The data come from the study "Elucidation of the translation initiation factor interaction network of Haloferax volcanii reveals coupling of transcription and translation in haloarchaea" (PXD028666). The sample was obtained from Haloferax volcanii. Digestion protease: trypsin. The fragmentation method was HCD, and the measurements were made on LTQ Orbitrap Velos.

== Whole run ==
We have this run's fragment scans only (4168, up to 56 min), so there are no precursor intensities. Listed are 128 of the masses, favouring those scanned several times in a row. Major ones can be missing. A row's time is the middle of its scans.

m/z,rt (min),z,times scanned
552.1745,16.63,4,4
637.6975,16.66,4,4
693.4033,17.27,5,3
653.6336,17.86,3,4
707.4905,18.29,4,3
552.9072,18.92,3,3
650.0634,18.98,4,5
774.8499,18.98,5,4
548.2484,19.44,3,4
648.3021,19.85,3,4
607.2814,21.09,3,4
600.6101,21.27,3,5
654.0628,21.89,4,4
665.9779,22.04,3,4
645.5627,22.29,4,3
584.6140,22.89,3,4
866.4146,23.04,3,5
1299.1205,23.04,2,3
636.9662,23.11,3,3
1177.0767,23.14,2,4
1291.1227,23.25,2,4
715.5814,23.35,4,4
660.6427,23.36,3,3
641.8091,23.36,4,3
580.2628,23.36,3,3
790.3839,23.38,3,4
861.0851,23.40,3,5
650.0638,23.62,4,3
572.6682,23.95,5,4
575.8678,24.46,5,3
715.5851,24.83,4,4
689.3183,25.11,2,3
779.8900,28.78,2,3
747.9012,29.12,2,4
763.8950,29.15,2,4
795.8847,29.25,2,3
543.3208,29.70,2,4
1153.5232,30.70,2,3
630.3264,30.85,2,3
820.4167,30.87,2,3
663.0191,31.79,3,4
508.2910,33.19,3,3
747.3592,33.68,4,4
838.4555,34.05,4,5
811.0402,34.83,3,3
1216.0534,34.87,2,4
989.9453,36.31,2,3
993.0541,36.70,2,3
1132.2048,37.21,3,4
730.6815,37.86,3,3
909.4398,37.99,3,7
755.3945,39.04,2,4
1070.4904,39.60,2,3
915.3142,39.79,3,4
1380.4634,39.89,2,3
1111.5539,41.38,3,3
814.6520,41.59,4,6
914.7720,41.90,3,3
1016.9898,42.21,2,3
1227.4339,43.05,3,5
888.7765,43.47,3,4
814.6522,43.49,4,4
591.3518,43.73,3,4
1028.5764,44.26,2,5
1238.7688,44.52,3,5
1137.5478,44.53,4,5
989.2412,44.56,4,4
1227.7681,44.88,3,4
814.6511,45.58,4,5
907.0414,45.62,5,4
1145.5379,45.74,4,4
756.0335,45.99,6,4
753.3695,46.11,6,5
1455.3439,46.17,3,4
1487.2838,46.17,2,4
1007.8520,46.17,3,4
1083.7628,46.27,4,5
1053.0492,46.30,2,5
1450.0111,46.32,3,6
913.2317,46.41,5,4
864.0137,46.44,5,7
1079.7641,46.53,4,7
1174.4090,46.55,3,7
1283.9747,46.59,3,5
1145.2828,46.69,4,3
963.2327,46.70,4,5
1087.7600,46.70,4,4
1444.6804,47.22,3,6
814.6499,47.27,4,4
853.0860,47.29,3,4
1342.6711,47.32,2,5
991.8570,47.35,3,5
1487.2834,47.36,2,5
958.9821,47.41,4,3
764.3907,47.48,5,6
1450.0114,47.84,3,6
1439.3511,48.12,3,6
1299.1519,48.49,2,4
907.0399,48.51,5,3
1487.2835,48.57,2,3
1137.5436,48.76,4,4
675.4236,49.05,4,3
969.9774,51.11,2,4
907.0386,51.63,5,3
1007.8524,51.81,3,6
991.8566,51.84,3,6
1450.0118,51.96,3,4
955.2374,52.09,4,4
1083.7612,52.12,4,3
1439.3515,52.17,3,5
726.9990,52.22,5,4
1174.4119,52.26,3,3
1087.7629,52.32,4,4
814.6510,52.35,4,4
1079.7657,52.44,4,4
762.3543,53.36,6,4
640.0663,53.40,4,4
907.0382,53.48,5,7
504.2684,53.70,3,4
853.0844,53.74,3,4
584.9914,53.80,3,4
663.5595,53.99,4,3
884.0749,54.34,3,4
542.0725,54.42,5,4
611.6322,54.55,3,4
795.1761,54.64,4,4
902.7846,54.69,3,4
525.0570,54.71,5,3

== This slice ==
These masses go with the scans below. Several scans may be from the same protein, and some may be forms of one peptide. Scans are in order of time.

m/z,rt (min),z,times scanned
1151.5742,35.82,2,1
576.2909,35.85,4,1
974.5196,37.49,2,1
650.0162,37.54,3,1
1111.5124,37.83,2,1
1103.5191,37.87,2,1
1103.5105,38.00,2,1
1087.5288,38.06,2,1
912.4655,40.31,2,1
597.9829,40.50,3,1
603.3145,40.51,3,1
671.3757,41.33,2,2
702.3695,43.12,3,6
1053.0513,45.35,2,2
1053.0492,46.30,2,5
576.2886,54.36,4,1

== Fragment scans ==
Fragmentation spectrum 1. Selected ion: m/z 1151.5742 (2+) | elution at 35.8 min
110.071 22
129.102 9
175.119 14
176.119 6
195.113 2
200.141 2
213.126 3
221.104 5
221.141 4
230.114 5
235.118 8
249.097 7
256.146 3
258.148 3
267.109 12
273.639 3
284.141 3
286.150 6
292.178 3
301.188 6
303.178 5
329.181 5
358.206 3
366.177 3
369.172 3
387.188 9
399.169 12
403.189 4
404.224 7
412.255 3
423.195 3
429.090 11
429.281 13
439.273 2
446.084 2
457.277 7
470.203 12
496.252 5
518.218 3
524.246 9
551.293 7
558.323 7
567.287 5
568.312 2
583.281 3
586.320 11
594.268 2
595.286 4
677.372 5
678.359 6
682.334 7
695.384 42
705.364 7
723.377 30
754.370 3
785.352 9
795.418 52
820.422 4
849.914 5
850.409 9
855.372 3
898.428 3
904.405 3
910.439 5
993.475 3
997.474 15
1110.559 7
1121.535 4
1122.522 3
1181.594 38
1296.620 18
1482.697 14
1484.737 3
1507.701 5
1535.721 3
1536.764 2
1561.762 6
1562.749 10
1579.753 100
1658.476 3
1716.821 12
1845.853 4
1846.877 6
Peak annotations:
110.071  imm(H)
175.119  y1
200.141  b2
230.114  int. TQ
235.118  int. HP
249.097  int. EH-H2O
256.146  int. PW-CO
267.109  int. EH
284.141  int. PW
286.150  y2-NH3
301.188  b3
303.178  y2
329.181  int. ATGV
358.206  b4
366.177  int. VEH
387.188  int. TGVE
399.169  int. PWD
404.224  y3
423.195  int. GVEH
429.281  a5
457.277  b5
470.203  int. PWDA
551.293  y4
558.323  a6
568.312  b6-H2O
586.320  b6
682.334  y5
695.384  a7
705.364  b7-H2O
723.377  b7
754.370  b14^2
795.418  y6
820.422  b8
849.914  y14-H2O^2
850.409  y14-H2O^2 isotope
910.439  y7
997.474  y8
1110.559  y9
1121.535  b10
1181.594  y10
1296.620  y11
1482.697  y12
1507.701  b14
1561.762  y13-H2O
1579.753  y13
1716.821  y14
1845.853  y15
Best match: KATGVEHPWDAISDLMFTQR
Assignment confidence: good

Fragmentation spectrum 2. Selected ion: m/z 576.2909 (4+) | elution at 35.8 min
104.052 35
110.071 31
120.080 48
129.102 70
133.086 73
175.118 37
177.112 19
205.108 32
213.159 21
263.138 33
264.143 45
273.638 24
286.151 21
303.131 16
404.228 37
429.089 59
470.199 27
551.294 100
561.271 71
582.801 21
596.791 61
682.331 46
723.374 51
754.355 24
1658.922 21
The same neutral mass as scan 1, in a different charge state and at about the same time. Recurring here: scan 1's b7, b14^2, y1, y3, y4 and y5.
Peak annotations:
104.052  imm(M)
110.071  imm(H)
120.080  imm(F)
175.118  y1
286.151  y2-NH3
404.228  y3
470.199  int. PWDA
551.294  y4
561.271  b10^2
582.801  y10-NH3^2
596.791  b11^2
682.331  y5
723.374  b7
754.355  b14^2
Best match: KATGVEHPWDAISDLMFTQR
Assignment confidence: good

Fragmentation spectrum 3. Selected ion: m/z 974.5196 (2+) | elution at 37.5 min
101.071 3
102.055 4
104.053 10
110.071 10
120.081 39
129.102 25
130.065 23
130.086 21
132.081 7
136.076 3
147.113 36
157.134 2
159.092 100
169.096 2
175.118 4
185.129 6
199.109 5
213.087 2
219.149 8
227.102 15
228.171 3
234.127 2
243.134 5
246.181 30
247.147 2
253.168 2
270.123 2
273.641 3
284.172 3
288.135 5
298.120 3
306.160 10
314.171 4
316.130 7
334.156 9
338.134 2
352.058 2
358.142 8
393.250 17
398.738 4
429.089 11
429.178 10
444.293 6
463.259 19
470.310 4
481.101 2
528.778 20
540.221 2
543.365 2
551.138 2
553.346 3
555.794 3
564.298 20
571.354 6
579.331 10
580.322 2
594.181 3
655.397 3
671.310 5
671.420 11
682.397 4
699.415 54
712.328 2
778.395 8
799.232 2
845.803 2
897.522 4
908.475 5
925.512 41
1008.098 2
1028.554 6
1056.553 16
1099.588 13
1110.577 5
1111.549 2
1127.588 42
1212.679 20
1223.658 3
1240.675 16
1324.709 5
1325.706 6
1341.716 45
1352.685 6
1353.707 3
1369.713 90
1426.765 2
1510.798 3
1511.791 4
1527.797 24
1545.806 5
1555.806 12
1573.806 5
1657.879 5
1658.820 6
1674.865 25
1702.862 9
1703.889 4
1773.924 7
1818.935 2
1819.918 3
Peak annotations:
101.071  imm(Q)
102.055  imm(E)
104.053  imm(M)
120.081  imm(F)
129.102  y1-H2O
130.086  y1-NH3
147.113  y1
157.134  int. AL-CO
159.092  imm(W)
185.129  int. AL
199.109  int. PE-CO
219.149  int. FV-CO
227.102  int. PE
228.171  y2-H2O
243.134  int. LE
246.181  y2
247.147  int. FV
253.168  b2-NH3
288.135  int. EW-CO
298.120  int. EW-H2O
306.160  int. WF-CO
314.171  int. ALE
316.130  int. EW
334.156  int. WF
358.142  int. PEM
393.250  y3
429.178  int. PEMA
463.259  b8^2
470.310  b4
528.778  b9^2
543.365  a5
553.346  b5-H2O
564.298  b10^2
571.354  b5
579.331  y4
671.310  int. PEMALE
671.420  a6
699.415  b6
778.395  b13^2
897.522  a8
908.475  b8-NH3
925.512  b8
1028.554  a9
1056.553  b9
1099.588  a10
1127.588  b10
1212.679  a11
1223.658  b11-NH3
1240.675  b11
1341.716  a12
1352.685  b12-NH3
1369.713  b12
1527.797  a13
1555.806  b13
1573.806  y13-H2O
1674.865  a14
1702.862  b14
1773.924  y15-H2O
Best match: RLSLTQPEMALEWFVK
Assignment confidence: firm

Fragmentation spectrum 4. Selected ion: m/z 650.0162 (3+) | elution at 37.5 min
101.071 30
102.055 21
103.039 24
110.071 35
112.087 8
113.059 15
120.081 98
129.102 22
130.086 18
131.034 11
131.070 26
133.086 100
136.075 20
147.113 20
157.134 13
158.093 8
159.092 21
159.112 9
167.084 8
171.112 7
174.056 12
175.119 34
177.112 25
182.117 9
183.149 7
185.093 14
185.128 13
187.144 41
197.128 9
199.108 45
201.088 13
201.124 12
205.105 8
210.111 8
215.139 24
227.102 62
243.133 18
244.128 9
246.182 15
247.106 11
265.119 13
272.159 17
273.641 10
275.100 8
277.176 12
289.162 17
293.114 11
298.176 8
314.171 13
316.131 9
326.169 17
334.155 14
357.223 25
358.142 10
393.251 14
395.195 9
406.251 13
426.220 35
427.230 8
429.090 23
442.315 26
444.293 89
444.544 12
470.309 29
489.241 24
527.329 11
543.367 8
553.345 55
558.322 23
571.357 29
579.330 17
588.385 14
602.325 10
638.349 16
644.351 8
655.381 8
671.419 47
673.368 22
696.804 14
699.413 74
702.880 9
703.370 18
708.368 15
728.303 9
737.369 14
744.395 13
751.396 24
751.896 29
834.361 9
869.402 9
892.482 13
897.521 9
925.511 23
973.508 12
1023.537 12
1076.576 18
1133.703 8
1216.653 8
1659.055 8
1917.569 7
Same neutral mass as scan 3, at another charge and at about the same time. Shared peaks include that scan's b4, b5, b6, b8, y1, y2, y3 and y4.
Peak annotations:
101.071  imm(Q)
102.055  imm(E)
112.087  imm(R-NH3)
120.081  imm(F)
129.102  y1-H2O
130.086  y1-NH3
147.113  y1
159.092  imm(W)
197.128  y3^2
246.182  y2
277.176  b5-H2O^2
314.171  int. ALE
357.223  b3
358.142  int. PEM
393.251  y3
442.315  a4
470.309  b4
553.345  b5-H2O
571.357  b5
579.330  y4
644.351  parent-NH3^3
671.419  a6
699.413  b6
708.368  y5
892.482  y7
897.521  a8
925.511  b8
1023.537  y8
Best match: RLSLTQPEMALEWFVK
Assignment confidence: firm

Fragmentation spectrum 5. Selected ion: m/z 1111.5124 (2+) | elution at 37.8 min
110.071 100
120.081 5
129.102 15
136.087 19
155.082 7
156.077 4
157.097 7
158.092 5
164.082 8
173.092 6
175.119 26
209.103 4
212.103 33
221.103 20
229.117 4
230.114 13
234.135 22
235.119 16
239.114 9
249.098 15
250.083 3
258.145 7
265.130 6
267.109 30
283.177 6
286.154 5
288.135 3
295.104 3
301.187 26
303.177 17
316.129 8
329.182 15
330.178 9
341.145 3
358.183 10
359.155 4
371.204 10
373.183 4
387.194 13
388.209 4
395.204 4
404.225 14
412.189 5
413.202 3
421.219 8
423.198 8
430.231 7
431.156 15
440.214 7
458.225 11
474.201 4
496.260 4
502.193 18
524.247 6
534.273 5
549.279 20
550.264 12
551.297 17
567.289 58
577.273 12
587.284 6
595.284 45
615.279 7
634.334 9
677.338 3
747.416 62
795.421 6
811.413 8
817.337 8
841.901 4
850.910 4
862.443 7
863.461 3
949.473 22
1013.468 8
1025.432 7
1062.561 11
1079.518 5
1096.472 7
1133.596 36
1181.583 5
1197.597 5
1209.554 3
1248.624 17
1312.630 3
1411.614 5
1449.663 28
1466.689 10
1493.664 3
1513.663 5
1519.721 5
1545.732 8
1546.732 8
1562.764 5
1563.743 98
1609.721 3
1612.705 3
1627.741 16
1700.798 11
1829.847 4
Relative to scan 1, this peptide measures about 80.12 Da lighter. Recurring here: scan 1's y1, y2, y3 and y4.
Peak annotations:
110.071  imm(H)
120.081  imm(F)
155.082  b2-H2O
158.092  y1-NH3
173.092  b2
175.119  y1
212.103  b3-H2O
230.114  b3
258.145  int. TGV
286.154  y2-NH3
301.187  a4
303.177  y2
329.182  b4
404.225  y3
423.198  int. GVEH
430.231  a5
431.156  int. PW(diox)D
440.214  b5-H2O
458.225  b5
502.193  int. PW(diox)DA
551.297  y4
567.289  a6
577.273  b6-H2O
595.284  b6
615.279  int. PW(diox)DAI
634.334  y5-CH4SO
747.416  y6-CH4SO
811.413  y6
862.443  y7-CH4SO
949.473  y8-CH4SO
1013.468  y8
1025.432  b9
1062.561  y9-CH4SO
1079.518  parent-CH4SO^2
1096.472  b10
1133.596  y10-CH4SO
1197.597  y10
1209.554  b11
1248.624  y11-CH4SO
1312.630  y11
1411.614  b13
1466.689  y12-CH4SO
1513.663  y12-NH3
1563.743  y13-CH4SO
1609.721  y13-H2O
1627.741  y13
1700.798  y14-CH4SO
1829.847  y15-CH4SO
Best match: ATGVEHPW(diox)DAISDLM(ox)FTQR
Assignment confidence: good

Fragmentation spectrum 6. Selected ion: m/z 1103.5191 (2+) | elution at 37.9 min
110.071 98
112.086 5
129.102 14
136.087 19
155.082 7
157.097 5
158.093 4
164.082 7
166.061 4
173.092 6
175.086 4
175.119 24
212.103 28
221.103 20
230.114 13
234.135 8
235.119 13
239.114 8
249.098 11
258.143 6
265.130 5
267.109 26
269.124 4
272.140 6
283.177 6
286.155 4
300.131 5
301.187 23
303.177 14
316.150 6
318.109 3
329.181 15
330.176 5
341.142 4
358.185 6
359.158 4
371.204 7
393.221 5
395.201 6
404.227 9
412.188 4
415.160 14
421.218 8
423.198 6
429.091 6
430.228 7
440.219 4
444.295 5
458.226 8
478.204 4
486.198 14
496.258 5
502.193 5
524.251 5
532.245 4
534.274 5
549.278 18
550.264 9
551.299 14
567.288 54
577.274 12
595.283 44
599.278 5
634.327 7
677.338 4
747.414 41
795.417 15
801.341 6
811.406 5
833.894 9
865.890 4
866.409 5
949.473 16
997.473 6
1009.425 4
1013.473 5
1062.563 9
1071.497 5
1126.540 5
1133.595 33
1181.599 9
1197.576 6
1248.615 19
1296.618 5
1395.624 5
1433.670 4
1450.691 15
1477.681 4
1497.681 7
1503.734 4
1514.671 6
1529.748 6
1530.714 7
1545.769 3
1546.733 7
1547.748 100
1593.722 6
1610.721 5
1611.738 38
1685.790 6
Against scan 5, the neutral mass is about 15.99 Da lighter. Recurring here: scan 5's b6, y1, y2, y3, y4, y6, y8 and y10. Moved by the same mass: that scan's b9 to 1009.425, b13 to 1395.624, y13 to 1611.738.
Peak annotations:
110.071  imm(H)
112.086  imm(R-NH3)
155.082  b2-H2O
158.093  y1-NH3
173.092  b2
175.119  y1
212.103  b3-H2O
230.114  b3
258.143  int. TGV
286.155  y2-NH3
301.187  a4
303.177  y2
316.150  int. ISD
329.181  b4
404.227  y3
415.160  int. PW(ox)D
423.198  int. GVEH
430.228  a5
440.219  b5-H2O
458.226  b5
486.198  int. PW(ox)DA
534.274  y4-NH3
551.299  y4
567.288  a6
577.274  b6-H2O
595.283  b6
599.278  int. PW(ox)DAI
634.327  y5-CH4SO
747.414  y6-CH4SO
811.406  y6
865.890  y14-H2O^2
866.409  y14-NH3^2
949.473  y8-CH4SO
1009.425  b9
1013.473  y8
1062.563  y9-CH4SO
1126.540  y9
1133.595  y10-CH4SO
1197.576  y10
1248.615  y11-CH4SO
1395.624  b13
1450.691  y12-CH4SO
1497.681  y12-NH3
1514.671  y12
1547.748  y13-CH4SO
1593.722  y13-H2O
1611.738  y13
Best match: ATGVEHPW(ox)DAISDLM(ox)FTQR
Assignment confidence: fair

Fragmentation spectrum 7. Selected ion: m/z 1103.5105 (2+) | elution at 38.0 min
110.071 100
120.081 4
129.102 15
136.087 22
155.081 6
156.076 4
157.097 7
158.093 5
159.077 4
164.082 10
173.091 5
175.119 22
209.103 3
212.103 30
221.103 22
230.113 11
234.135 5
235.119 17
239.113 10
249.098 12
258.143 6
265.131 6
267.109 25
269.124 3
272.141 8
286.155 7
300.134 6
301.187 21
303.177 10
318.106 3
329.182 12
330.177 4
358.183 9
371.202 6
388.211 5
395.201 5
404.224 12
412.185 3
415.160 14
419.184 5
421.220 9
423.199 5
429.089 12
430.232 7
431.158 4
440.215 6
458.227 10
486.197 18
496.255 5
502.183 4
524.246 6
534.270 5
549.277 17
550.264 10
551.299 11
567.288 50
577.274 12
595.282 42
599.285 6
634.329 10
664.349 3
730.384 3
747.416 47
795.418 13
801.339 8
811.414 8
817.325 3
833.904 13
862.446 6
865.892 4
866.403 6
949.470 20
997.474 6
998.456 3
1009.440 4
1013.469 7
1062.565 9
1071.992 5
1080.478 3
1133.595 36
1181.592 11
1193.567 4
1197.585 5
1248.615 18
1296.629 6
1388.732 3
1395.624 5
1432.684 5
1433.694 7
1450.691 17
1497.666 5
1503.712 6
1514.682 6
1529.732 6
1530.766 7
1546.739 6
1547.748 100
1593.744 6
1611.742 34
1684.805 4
Compared with scan 5, the neutral mass is about 16.00 Da lighter. The peaks in common include scan 5's b6, y1, y2, y3, y4, y6, y8 and y10. Moved by the same mass: that scan's b9 to 1009.440, b10 to 1080.478, b11 to 1193.567, b13 to 1395.624, y13 to 1611.742.
Peak annotations:
110.071  imm(H)
120.081  imm(F)
155.081  b2-H2O
158.093  y1-NH3
173.091  b2
175.119  y1
212.103  b3-H2O
230.113  b3
258.143  int. TGV
286.155  y2-NH3
301.187  a4
303.177  y2
329.182  b4
404.224  y3
415.160  int. PW(ox)D
423.199  int. GVEH
430.232  a5
440.215  b5-H2O
458.227  b5
486.197  int. PW(ox)DA
534.270  y4-NH3
551.299  y4
567.288  a6
577.274  b6-H2O
595.282  b6
599.285  int. PW(ox)DAI
634.329  y5-CH4SO
747.416  y6-CH4SO
811.414  y6
862.446  y7-CH4SO
865.892  y14-H2O^2
866.403  y14-NH3^2
949.470  y8-CH4SO
1009.440  b9
1013.469  y8
1080.478  b10
1133.595  y10-CH4SO
1193.567  b11
1197.585  y10
1248.615  y11-CH4SO
1395.624  b13
1450.691  y12-CH4SO
1497.666  y12-NH3
1514.682  y12
1547.748  y13-CH4SO
1593.744  y13-H2O
1611.742  y13
1684.805  y14-CH4SO
Best match: ATGVEHPW(ox)DAISDLM(ox)FTQR
Assignment confidence: fair

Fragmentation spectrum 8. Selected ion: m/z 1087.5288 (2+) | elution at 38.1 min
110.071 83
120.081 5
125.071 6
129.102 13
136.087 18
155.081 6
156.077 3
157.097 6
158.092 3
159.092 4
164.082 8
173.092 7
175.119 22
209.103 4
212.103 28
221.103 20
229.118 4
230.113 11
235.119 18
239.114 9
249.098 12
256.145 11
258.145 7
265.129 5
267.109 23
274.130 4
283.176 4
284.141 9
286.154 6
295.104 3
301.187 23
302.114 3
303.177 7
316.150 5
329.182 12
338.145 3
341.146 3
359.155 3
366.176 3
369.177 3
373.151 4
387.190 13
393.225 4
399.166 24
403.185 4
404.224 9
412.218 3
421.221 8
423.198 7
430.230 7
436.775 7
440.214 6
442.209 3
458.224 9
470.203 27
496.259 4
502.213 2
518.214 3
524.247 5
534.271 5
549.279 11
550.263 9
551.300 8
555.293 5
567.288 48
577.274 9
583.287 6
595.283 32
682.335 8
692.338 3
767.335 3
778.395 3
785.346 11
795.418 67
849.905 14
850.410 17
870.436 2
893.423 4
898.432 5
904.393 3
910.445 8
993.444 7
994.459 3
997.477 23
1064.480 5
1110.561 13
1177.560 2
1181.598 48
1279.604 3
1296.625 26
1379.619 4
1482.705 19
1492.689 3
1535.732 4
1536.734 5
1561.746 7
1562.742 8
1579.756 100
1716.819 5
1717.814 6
Compared with scan 1, the neutral mass is about 128.09 Da lighter. Recurring here: that scan's y7, y8, y9, y10, y11, y12, y13 and y14. Shifted by that mass: scan 1's b3 to 173.092 (b2 here), b4 to 230.113 (b3 here), b5 to 329.182 (b4 here), b6 to 458.224 (b5 here), b7 to 595.283 (b6 here).
Peak annotations:
110.071  imm(H)
120.081  imm(F)
129.102  int. GV-CO
155.081  b2-H2O
157.097  int. GV
158.092  y1-NH3
159.092  imm(W)
173.092  b2
175.119  y1
212.103  b3-H2O
229.118  int. VE
230.113  b3
235.119  int. HP
239.114  int. EH-CO
249.098  int. EH-H2O
256.145  int. PW-CO
258.145  int. TGV
267.109  int. EH
284.141  int. PW
286.154  y2-NH3
301.187  a4
302.114  int. WD
303.177  y2
316.150  int. ISD
329.182  b4
366.176  int. VEH
373.151  int. WDA
387.190  int. TGVE
399.166  int. PWD
404.224  y3
423.198  int. GVEH
430.230  a5
440.214  b5-H2O
458.224  b5
470.203  int. PWDA
534.271  y4-NH3
567.288  a6
577.274  b6-H2O
583.287  int. PWDAI
595.283  b6
682.335  y5
692.338  b7
778.395  y6-NH3
795.418  y6
849.905  y14-H2O^2
850.410  y14-H2O^2 isotope
893.423  y7-NH3
910.445  y7
993.444  b9
997.477  y8
1064.480  b10
1110.561  y9
1177.560  b11
1181.598  y10
1279.604  y11-NH3
1296.625  y11
1379.619  b13
1482.705  y12
1561.746  y13-H2O
1562.742  y13-NH3
1579.756  y13
1716.819  y14
1717.814  y14 isotope
Best match: ATGVEHPWDAISDLMFTQR
Assignment confidence: good

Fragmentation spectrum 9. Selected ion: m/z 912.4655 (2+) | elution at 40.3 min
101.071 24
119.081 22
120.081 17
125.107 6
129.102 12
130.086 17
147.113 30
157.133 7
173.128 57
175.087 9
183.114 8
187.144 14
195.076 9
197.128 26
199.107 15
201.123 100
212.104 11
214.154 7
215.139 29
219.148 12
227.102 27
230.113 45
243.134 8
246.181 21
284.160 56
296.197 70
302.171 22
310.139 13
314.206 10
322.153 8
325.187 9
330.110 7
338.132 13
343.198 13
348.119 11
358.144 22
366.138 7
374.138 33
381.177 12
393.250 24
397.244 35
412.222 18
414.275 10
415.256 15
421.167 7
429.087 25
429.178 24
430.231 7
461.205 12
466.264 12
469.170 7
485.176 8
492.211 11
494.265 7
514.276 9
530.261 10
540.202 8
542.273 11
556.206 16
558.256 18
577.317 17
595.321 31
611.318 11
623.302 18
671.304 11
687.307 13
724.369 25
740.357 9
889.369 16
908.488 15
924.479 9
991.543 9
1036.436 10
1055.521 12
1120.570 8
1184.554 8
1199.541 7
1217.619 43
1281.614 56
Against scan 3, the neutral mass is about 124.11 Da lighter. Recurring here: scan 3's y1, y2 and y3.
Peak annotations:
101.071  imm(Q)
120.081  imm(F)
129.102  y1-H2O
130.086  y1-NH3
147.113  y1
173.128  a2
183.114  b2-H2O
201.123  b2
246.181  y2
284.160  int. SLT-H2O
296.197  b3-H2O
302.171  int. SLT
314.206  b3
325.187  int. LTQ-H2O
330.110  int. EM(ox)A-H2O
343.198  int. LTQ
348.119  int. EM(ox)A
374.138  int. PEM(ox)
393.250  y3
397.244  b4-H2O
415.256  b4
430.231  int. SLTQ
461.205  int. EM(ox)AL
558.256  int. PEM(ox)AL
595.321  y4
724.369  y5
908.488  y7
1055.521  y8
1120.570  y9-CH4SO
1184.554  y9
1217.619  y10-CH4SO
1281.614  y10
Best match: LSLTQPEM(ox)ALEW(ox)FVK
Assignment confidence: good

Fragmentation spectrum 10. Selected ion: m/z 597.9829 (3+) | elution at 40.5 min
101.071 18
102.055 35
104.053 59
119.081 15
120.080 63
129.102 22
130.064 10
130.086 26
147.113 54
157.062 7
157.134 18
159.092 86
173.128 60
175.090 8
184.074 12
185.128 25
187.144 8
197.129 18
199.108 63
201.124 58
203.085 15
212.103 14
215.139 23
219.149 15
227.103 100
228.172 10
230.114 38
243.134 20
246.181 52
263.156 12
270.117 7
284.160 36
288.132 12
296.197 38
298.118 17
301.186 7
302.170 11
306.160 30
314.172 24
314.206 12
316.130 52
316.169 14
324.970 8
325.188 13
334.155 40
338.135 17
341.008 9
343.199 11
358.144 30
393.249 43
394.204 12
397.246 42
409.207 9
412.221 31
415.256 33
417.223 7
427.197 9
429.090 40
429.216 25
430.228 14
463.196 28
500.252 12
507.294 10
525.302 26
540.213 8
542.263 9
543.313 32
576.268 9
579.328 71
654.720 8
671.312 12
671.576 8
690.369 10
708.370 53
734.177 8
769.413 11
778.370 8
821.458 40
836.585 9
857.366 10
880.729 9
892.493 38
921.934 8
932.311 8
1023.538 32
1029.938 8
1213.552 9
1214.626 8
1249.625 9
Compared with scan 9, this peptide measures about 31.99 Da lighter. Recurring here: scan 9's b2, b3, b4, y1, y2 and y3. Shifted by that mass: scan 9's y8 to 1023.538, y10 to 1249.625.
Peak annotations:
101.071  imm(Q)
102.055  imm(E)
104.053  imm(M)
120.080  imm(F)
129.102  y1-H2O
130.086  y1-NH3
147.113  y1
157.134  int. AL-CO
159.092  imm(W)
173.128  a2
175.090  int. MA-CO
185.128  int. AL
187.144  int. LT-CO
197.129  y3^2
199.108  int. PE-CO
201.124  b2
203.085  int. MA
212.103  int. TQ-H2O
215.139  int. LT
227.103  int. PE
228.172  y2-H2O
230.114  int. TQ
243.134  int. LE
246.181  y2
284.160  int. SLT-H2O
288.132  int. EW-CO
296.197  b3-H2O
298.118  int. EW-H2O
302.170  int. SLT
306.160  int. WF-CO
314.172  int. ALE
314.206  b3
316.130  int. EW
316.169  int. MAL
325.188  int. LTQ-H2O
334.155  int. WF
343.199  int. LTQ
358.144  int. PEM
393.249  y3
397.246  b4-H2O
415.256  b4
429.216  int. LEW
430.228  int. SLTQ
463.196  int. EWF
500.252  int. ALEW
525.302  b5-H2O
542.263  int. PEMAL
543.313  b5
579.328  y4
708.370  y5
769.413  b7
821.458  y6
892.493  y7
1023.538  y8
1249.625  y10
Best match: LSLTQPEMALEWFVK
Assignment confidence: firm

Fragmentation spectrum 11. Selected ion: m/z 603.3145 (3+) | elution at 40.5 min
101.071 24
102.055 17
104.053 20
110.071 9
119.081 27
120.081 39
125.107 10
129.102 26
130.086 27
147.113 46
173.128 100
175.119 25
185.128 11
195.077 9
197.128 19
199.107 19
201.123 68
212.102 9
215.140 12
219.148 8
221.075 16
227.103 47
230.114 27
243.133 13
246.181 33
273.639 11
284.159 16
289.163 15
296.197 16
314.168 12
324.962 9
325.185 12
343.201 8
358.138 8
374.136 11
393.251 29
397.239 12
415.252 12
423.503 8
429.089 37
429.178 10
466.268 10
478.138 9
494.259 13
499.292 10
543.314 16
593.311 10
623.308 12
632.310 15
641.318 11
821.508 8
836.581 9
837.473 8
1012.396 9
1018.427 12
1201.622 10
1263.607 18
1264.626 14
Compared with scan 9, this peptide measures about 15.99 Da lighter. Recurring here: scan 9's b2, b4, y1, y2 and y3.
Peak annotations:
101.071  imm(Q)
102.055  imm(E)
104.053  imm(M)
120.081  imm(F)
129.102  y1-H2O
130.086  y1-NH3
147.113  y1
173.128  a2
185.128  int. AL
197.128  y3^2
199.107  int. PE-CO
201.123  b2
212.102  int. TQ-H2O
215.140  int. LT
227.103  int. PE
230.114  int. TQ
243.133  int. LE
246.181  y2
296.197  b3-H2O
314.168  int. ALE
374.136  int. PEM(ox)
393.251  y3
415.252  b4
543.314  b5
1201.622  y10-CH4SO
Best match: LSLTQPEM(ox)ALEWFVK
Assignment confidence: good

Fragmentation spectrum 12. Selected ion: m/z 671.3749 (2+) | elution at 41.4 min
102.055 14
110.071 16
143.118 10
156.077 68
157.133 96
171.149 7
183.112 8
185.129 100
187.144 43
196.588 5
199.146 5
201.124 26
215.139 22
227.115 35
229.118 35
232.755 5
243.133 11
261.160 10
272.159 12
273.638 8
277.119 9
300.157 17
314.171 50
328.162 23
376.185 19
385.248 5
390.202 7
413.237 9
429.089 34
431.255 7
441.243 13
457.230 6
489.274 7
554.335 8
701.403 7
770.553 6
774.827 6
Peak annotations:
102.055  imm(E)
110.071  imm(H)
156.077  y1
157.133  a2
171.149  int. VV-CO
185.129  b2
187.144  int. LT-CO
199.146  int. VV
201.124  int. EV-CO
215.139  int. LT
227.115  y2
229.118  int. EV
243.133  int. LE
261.160  int. FL
277.119  int. EF
314.171  b3
328.162  y3
376.185  int. VEF
385.248  a4
390.202  int. EFL
413.237  b4
441.243  y4
457.230  int. EVVE
489.274  int. VEFL
554.335  y5
701.403  y6
Best match: ALEVVEFLLTAH
Assignment confidence: firm

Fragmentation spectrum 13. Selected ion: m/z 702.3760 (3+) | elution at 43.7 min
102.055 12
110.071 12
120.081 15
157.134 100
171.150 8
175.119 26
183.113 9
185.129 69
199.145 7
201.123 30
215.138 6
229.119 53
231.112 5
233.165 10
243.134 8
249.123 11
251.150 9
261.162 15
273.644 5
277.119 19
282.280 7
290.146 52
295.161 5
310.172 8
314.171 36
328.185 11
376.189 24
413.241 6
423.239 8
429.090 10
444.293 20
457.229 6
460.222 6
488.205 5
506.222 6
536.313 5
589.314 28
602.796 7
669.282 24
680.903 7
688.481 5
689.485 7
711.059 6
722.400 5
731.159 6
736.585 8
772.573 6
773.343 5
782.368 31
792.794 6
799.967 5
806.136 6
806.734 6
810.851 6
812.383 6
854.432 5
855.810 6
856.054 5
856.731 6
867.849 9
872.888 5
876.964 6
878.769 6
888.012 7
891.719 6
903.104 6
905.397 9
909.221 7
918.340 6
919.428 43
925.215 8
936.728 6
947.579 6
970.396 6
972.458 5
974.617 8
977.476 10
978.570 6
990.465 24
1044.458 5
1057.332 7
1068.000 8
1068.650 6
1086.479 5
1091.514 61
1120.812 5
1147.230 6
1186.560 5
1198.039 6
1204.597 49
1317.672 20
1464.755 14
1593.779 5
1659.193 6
Relative to scan 12, the neutral mass is about 763.37 Da heavier. Recurring here: that scan's b2, b3 and b4. Shifted by that mass: scan 12's y1 to 919.428 (y7 here), y2 to 990.465 (y8 here), y3 to 1091.514 (y9 here), y4 to 1204.597 (y10 here), y6 to 1464.755 (y12 here).
Peak annotations:
102.055  imm(E)
110.071  imm(H)
120.081  imm(F)
157.134  a2
171.150  int. VV-CO
175.119  y1
185.129  b2
199.145  int. VV
201.123  int. EV-CO
215.138  int. LT
229.119  int. EV
233.165  int. FL-CO
243.134  int. LE
249.123  int. EF-CO
251.150  int. HL
261.162  int. FL
277.119  int. EF
290.146  y2
314.171  b3
328.185  int. EVV
376.189  int. VEF
413.241  b4
457.229  int. EVVE
460.222  y7^2
488.205  y4-H2O
506.222  y4
602.796  y10^2
669.282  y5
782.368  y6
919.428  y7
972.458  y8-H2O
990.465  y8
1091.514  y9
1204.597  y10
1317.672  y11
1464.755  y12
1593.779  y13
Best match: ALEVVEFLLTAHLYTDDR
Assignment confidence: good

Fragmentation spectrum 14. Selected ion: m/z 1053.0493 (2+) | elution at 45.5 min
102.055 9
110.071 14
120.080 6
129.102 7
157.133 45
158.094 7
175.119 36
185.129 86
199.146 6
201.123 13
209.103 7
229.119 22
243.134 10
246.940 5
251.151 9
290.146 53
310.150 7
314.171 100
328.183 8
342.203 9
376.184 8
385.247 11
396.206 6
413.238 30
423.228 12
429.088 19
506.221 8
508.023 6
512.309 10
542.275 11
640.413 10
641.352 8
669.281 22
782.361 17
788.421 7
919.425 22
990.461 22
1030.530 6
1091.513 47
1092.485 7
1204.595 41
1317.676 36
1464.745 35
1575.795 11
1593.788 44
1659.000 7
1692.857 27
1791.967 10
Same neutral mass as scan 13, at another charge, but 2 min later. The peaks in common include that scan's y6, y7, y8, y9, y10, y11, y12 and y13.
Peak annotations:
102.055  imm(E)
110.071  imm(H)
120.080  imm(F)
157.133  a2
158.094  y1-NH3
175.119  y1
185.129  b2
199.146  int. VV
201.123  int. EV-CO
209.103  int. AH
229.119  int. EV
243.134  int. LE
251.151  int. HL
290.146  y2
310.150  int. TAH
314.171  b3
342.203  int. LEV
376.184  int. VEF
385.247  a4
413.238  b4
506.221  y4
512.309  b5
641.352  b6
669.281  y5
782.361  y6
788.421  b7
919.425  y7
990.461  y8
1091.513  y9
1204.595  y10
1317.676  y11
1464.745  y12
1575.795  y13-H2O
1593.788  y13
1692.857  y14
Best match: ALEVVEFLLTAHLYTDDR
Assignment confidence: firm

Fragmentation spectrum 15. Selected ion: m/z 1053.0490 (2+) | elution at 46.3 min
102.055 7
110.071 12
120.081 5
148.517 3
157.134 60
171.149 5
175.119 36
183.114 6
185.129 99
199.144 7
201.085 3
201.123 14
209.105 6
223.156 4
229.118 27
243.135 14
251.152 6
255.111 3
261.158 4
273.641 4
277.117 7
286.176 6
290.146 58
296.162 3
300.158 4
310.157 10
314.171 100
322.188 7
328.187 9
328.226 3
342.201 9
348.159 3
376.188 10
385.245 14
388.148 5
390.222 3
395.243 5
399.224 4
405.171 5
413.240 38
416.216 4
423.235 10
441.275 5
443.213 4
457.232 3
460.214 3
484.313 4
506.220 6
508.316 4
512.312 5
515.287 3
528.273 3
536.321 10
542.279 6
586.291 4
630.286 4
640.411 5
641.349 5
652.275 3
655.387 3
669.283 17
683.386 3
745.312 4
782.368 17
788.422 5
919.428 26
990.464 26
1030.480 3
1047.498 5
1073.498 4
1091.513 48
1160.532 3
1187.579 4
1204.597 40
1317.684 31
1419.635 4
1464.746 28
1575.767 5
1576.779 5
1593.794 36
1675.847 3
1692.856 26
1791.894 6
Same precursor as scan 14. Shared peaks include that scan's y7, y8, y9, y10, y11, y12, y13 and y14.
Peak annotations:
102.055  imm(E)
110.071  imm(H)
120.081  imm(F)
157.134  a2
171.149  int. VV-CO
175.119  y1
185.129  b2
199.144  int. VV
201.123  int. EV-CO
209.105  int. AH
223.156  int. HL-CO
229.118  int. EV
243.135  int. LE
251.152  int. HL
261.158  int. FL
277.117  int. EF
286.176  a3
290.146  y2
296.162  b3-H2O
314.171  b3
322.188  int. AHL
328.187  int. EVV
328.226  int. LLT
342.201  int. LEV
376.188  int. VEF
385.245  a4
388.148  y3-NH3
405.171  y3
413.240  b4
423.235  int. LTAH
457.232  int. EVVE
484.313  a5
506.220  y4
512.312  b5
641.349  b6
669.283  y5
782.368  y6
788.422  b7
919.428  y7
990.464  y8
1073.498  y9-H2O
1091.513  y9
1187.579  y10-NH3
1204.597  y10
1317.684  y11
1464.746  y12
1575.767  y13-H2O
1576.779  y13-NH3
1593.794  y13
1675.847  y14-NH3
1692.856  y14
Best match: ALEVVEFLLTAHLYTDDR
Assignment confidence: firm

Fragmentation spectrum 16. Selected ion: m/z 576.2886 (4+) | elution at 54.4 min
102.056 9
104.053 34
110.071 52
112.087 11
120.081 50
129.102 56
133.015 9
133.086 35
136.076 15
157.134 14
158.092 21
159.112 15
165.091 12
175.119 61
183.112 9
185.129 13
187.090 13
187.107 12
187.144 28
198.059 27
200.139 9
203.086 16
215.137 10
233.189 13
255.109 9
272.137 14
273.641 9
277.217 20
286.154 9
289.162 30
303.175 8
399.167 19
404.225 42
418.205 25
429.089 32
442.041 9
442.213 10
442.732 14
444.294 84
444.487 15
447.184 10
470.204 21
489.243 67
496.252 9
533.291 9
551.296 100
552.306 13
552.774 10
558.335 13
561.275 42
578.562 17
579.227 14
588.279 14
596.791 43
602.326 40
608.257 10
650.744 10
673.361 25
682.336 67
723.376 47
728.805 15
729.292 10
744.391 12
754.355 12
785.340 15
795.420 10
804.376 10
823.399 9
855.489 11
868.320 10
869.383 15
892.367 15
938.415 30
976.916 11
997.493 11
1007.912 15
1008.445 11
Same neutral mass as scan 1, at another charge, but 19 min later. Shared peaks include that scan's b14^2, y1, y2, y3, y4, y5, y6 and y8.
Peak annotations:
102.056  imm(E)
104.053  imm(M)
110.071  imm(H)
112.087  imm(R-NH3)
120.081  imm(F)
158.092  y1-NH3
175.119  y1
183.112  b2-NH3
200.139  b2
286.154  y2-NH3
303.175  y2
399.167  int. PWD
404.225  y3
470.204  int. PWDA
533.291  y4-H2O
551.296  y4
561.275  b10^2
588.279  b11-NH3^2
596.791  b11^2
682.336  y5
723.376  b7
754.355  b14^2
795.420  y6
997.493  y8
Best match: KATGVEHPWDAISDLMFTQR
Assignment confidence: firm

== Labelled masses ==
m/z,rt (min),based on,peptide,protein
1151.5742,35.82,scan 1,KATGVEHPWDAISDLMFTQR,ATP-binding protein (A0A8T5CEP5)
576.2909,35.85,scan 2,KATGVEHPWDAISDLMFTQR,ATP-binding protein (A0A8T5CEP5)
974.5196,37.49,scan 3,RLSLTQPEMALEWFVK,ATP-binding protein (A0A8T5CEP5)
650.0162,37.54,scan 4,RLSLTQPEMALEWFVK,ATP-binding protein (A0A8T5CEP5)
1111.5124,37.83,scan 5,ATGVEHPW(diox)DAISDLM(ox)FTQR,ATP-binding protein (A0A8T5CEP5)
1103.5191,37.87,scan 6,ATGVEHPW(ox)DAISDLM(ox)FTQR (uncertain),"ATP-binding protein (A0A8T5CEP5), if the peptide is right"
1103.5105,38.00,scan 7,ATGVEHPW(ox)DAISDLM(ox)FTQR (uncertain),"ATP-binding protein (A0A8T5CEP5), if the peptide is right"
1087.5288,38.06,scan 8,ATGVEHPWDAISDLMFTQR,ATP-binding protein (A0A8T5CEP5)
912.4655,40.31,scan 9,LSLTQPEM(ox)ALEW(ox)FVK,ATP-binding protein (A0A8T5CEP5)
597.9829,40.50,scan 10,LSLTQPEMALEWFVK,ATP-binding protein (A0A8T5CEP5)
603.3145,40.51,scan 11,LSLTQPEM(ox)ALEWFVK,ATP-binding protein (A0A8T5CEP5)
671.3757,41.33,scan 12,ALEVVEFLLTAH,ATP-binding protein (A0A8T5CEP5)
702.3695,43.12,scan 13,ALEVVEFLLTAHLYTDDR,ATP-binding protein (A0A8T5CEP5)
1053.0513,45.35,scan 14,ALEVVEFLLTAHLYTDDR,ATP-binding protein (A0A8T5CEP5)
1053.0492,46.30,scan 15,ALEVVEFLLTAHLYTDDR,ATP-binding protein (A0A8T5CEP5)
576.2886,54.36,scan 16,KATGVEHPWDAISDLMFTQR,ATP-binding protein (A0A8T5CEP5)

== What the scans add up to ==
- Scans 1, 2, 3, 4, 5, 8, 9, 10, 11, 12, 13, 14, 15 and 16: 6 peptides of ATP-binding protein (JK351_12610, A0A8T5CEP5). These scans cover residues 5-22, 68-87 and 93-108 of its 474 residues. Scans 6 and 7 may belong here too.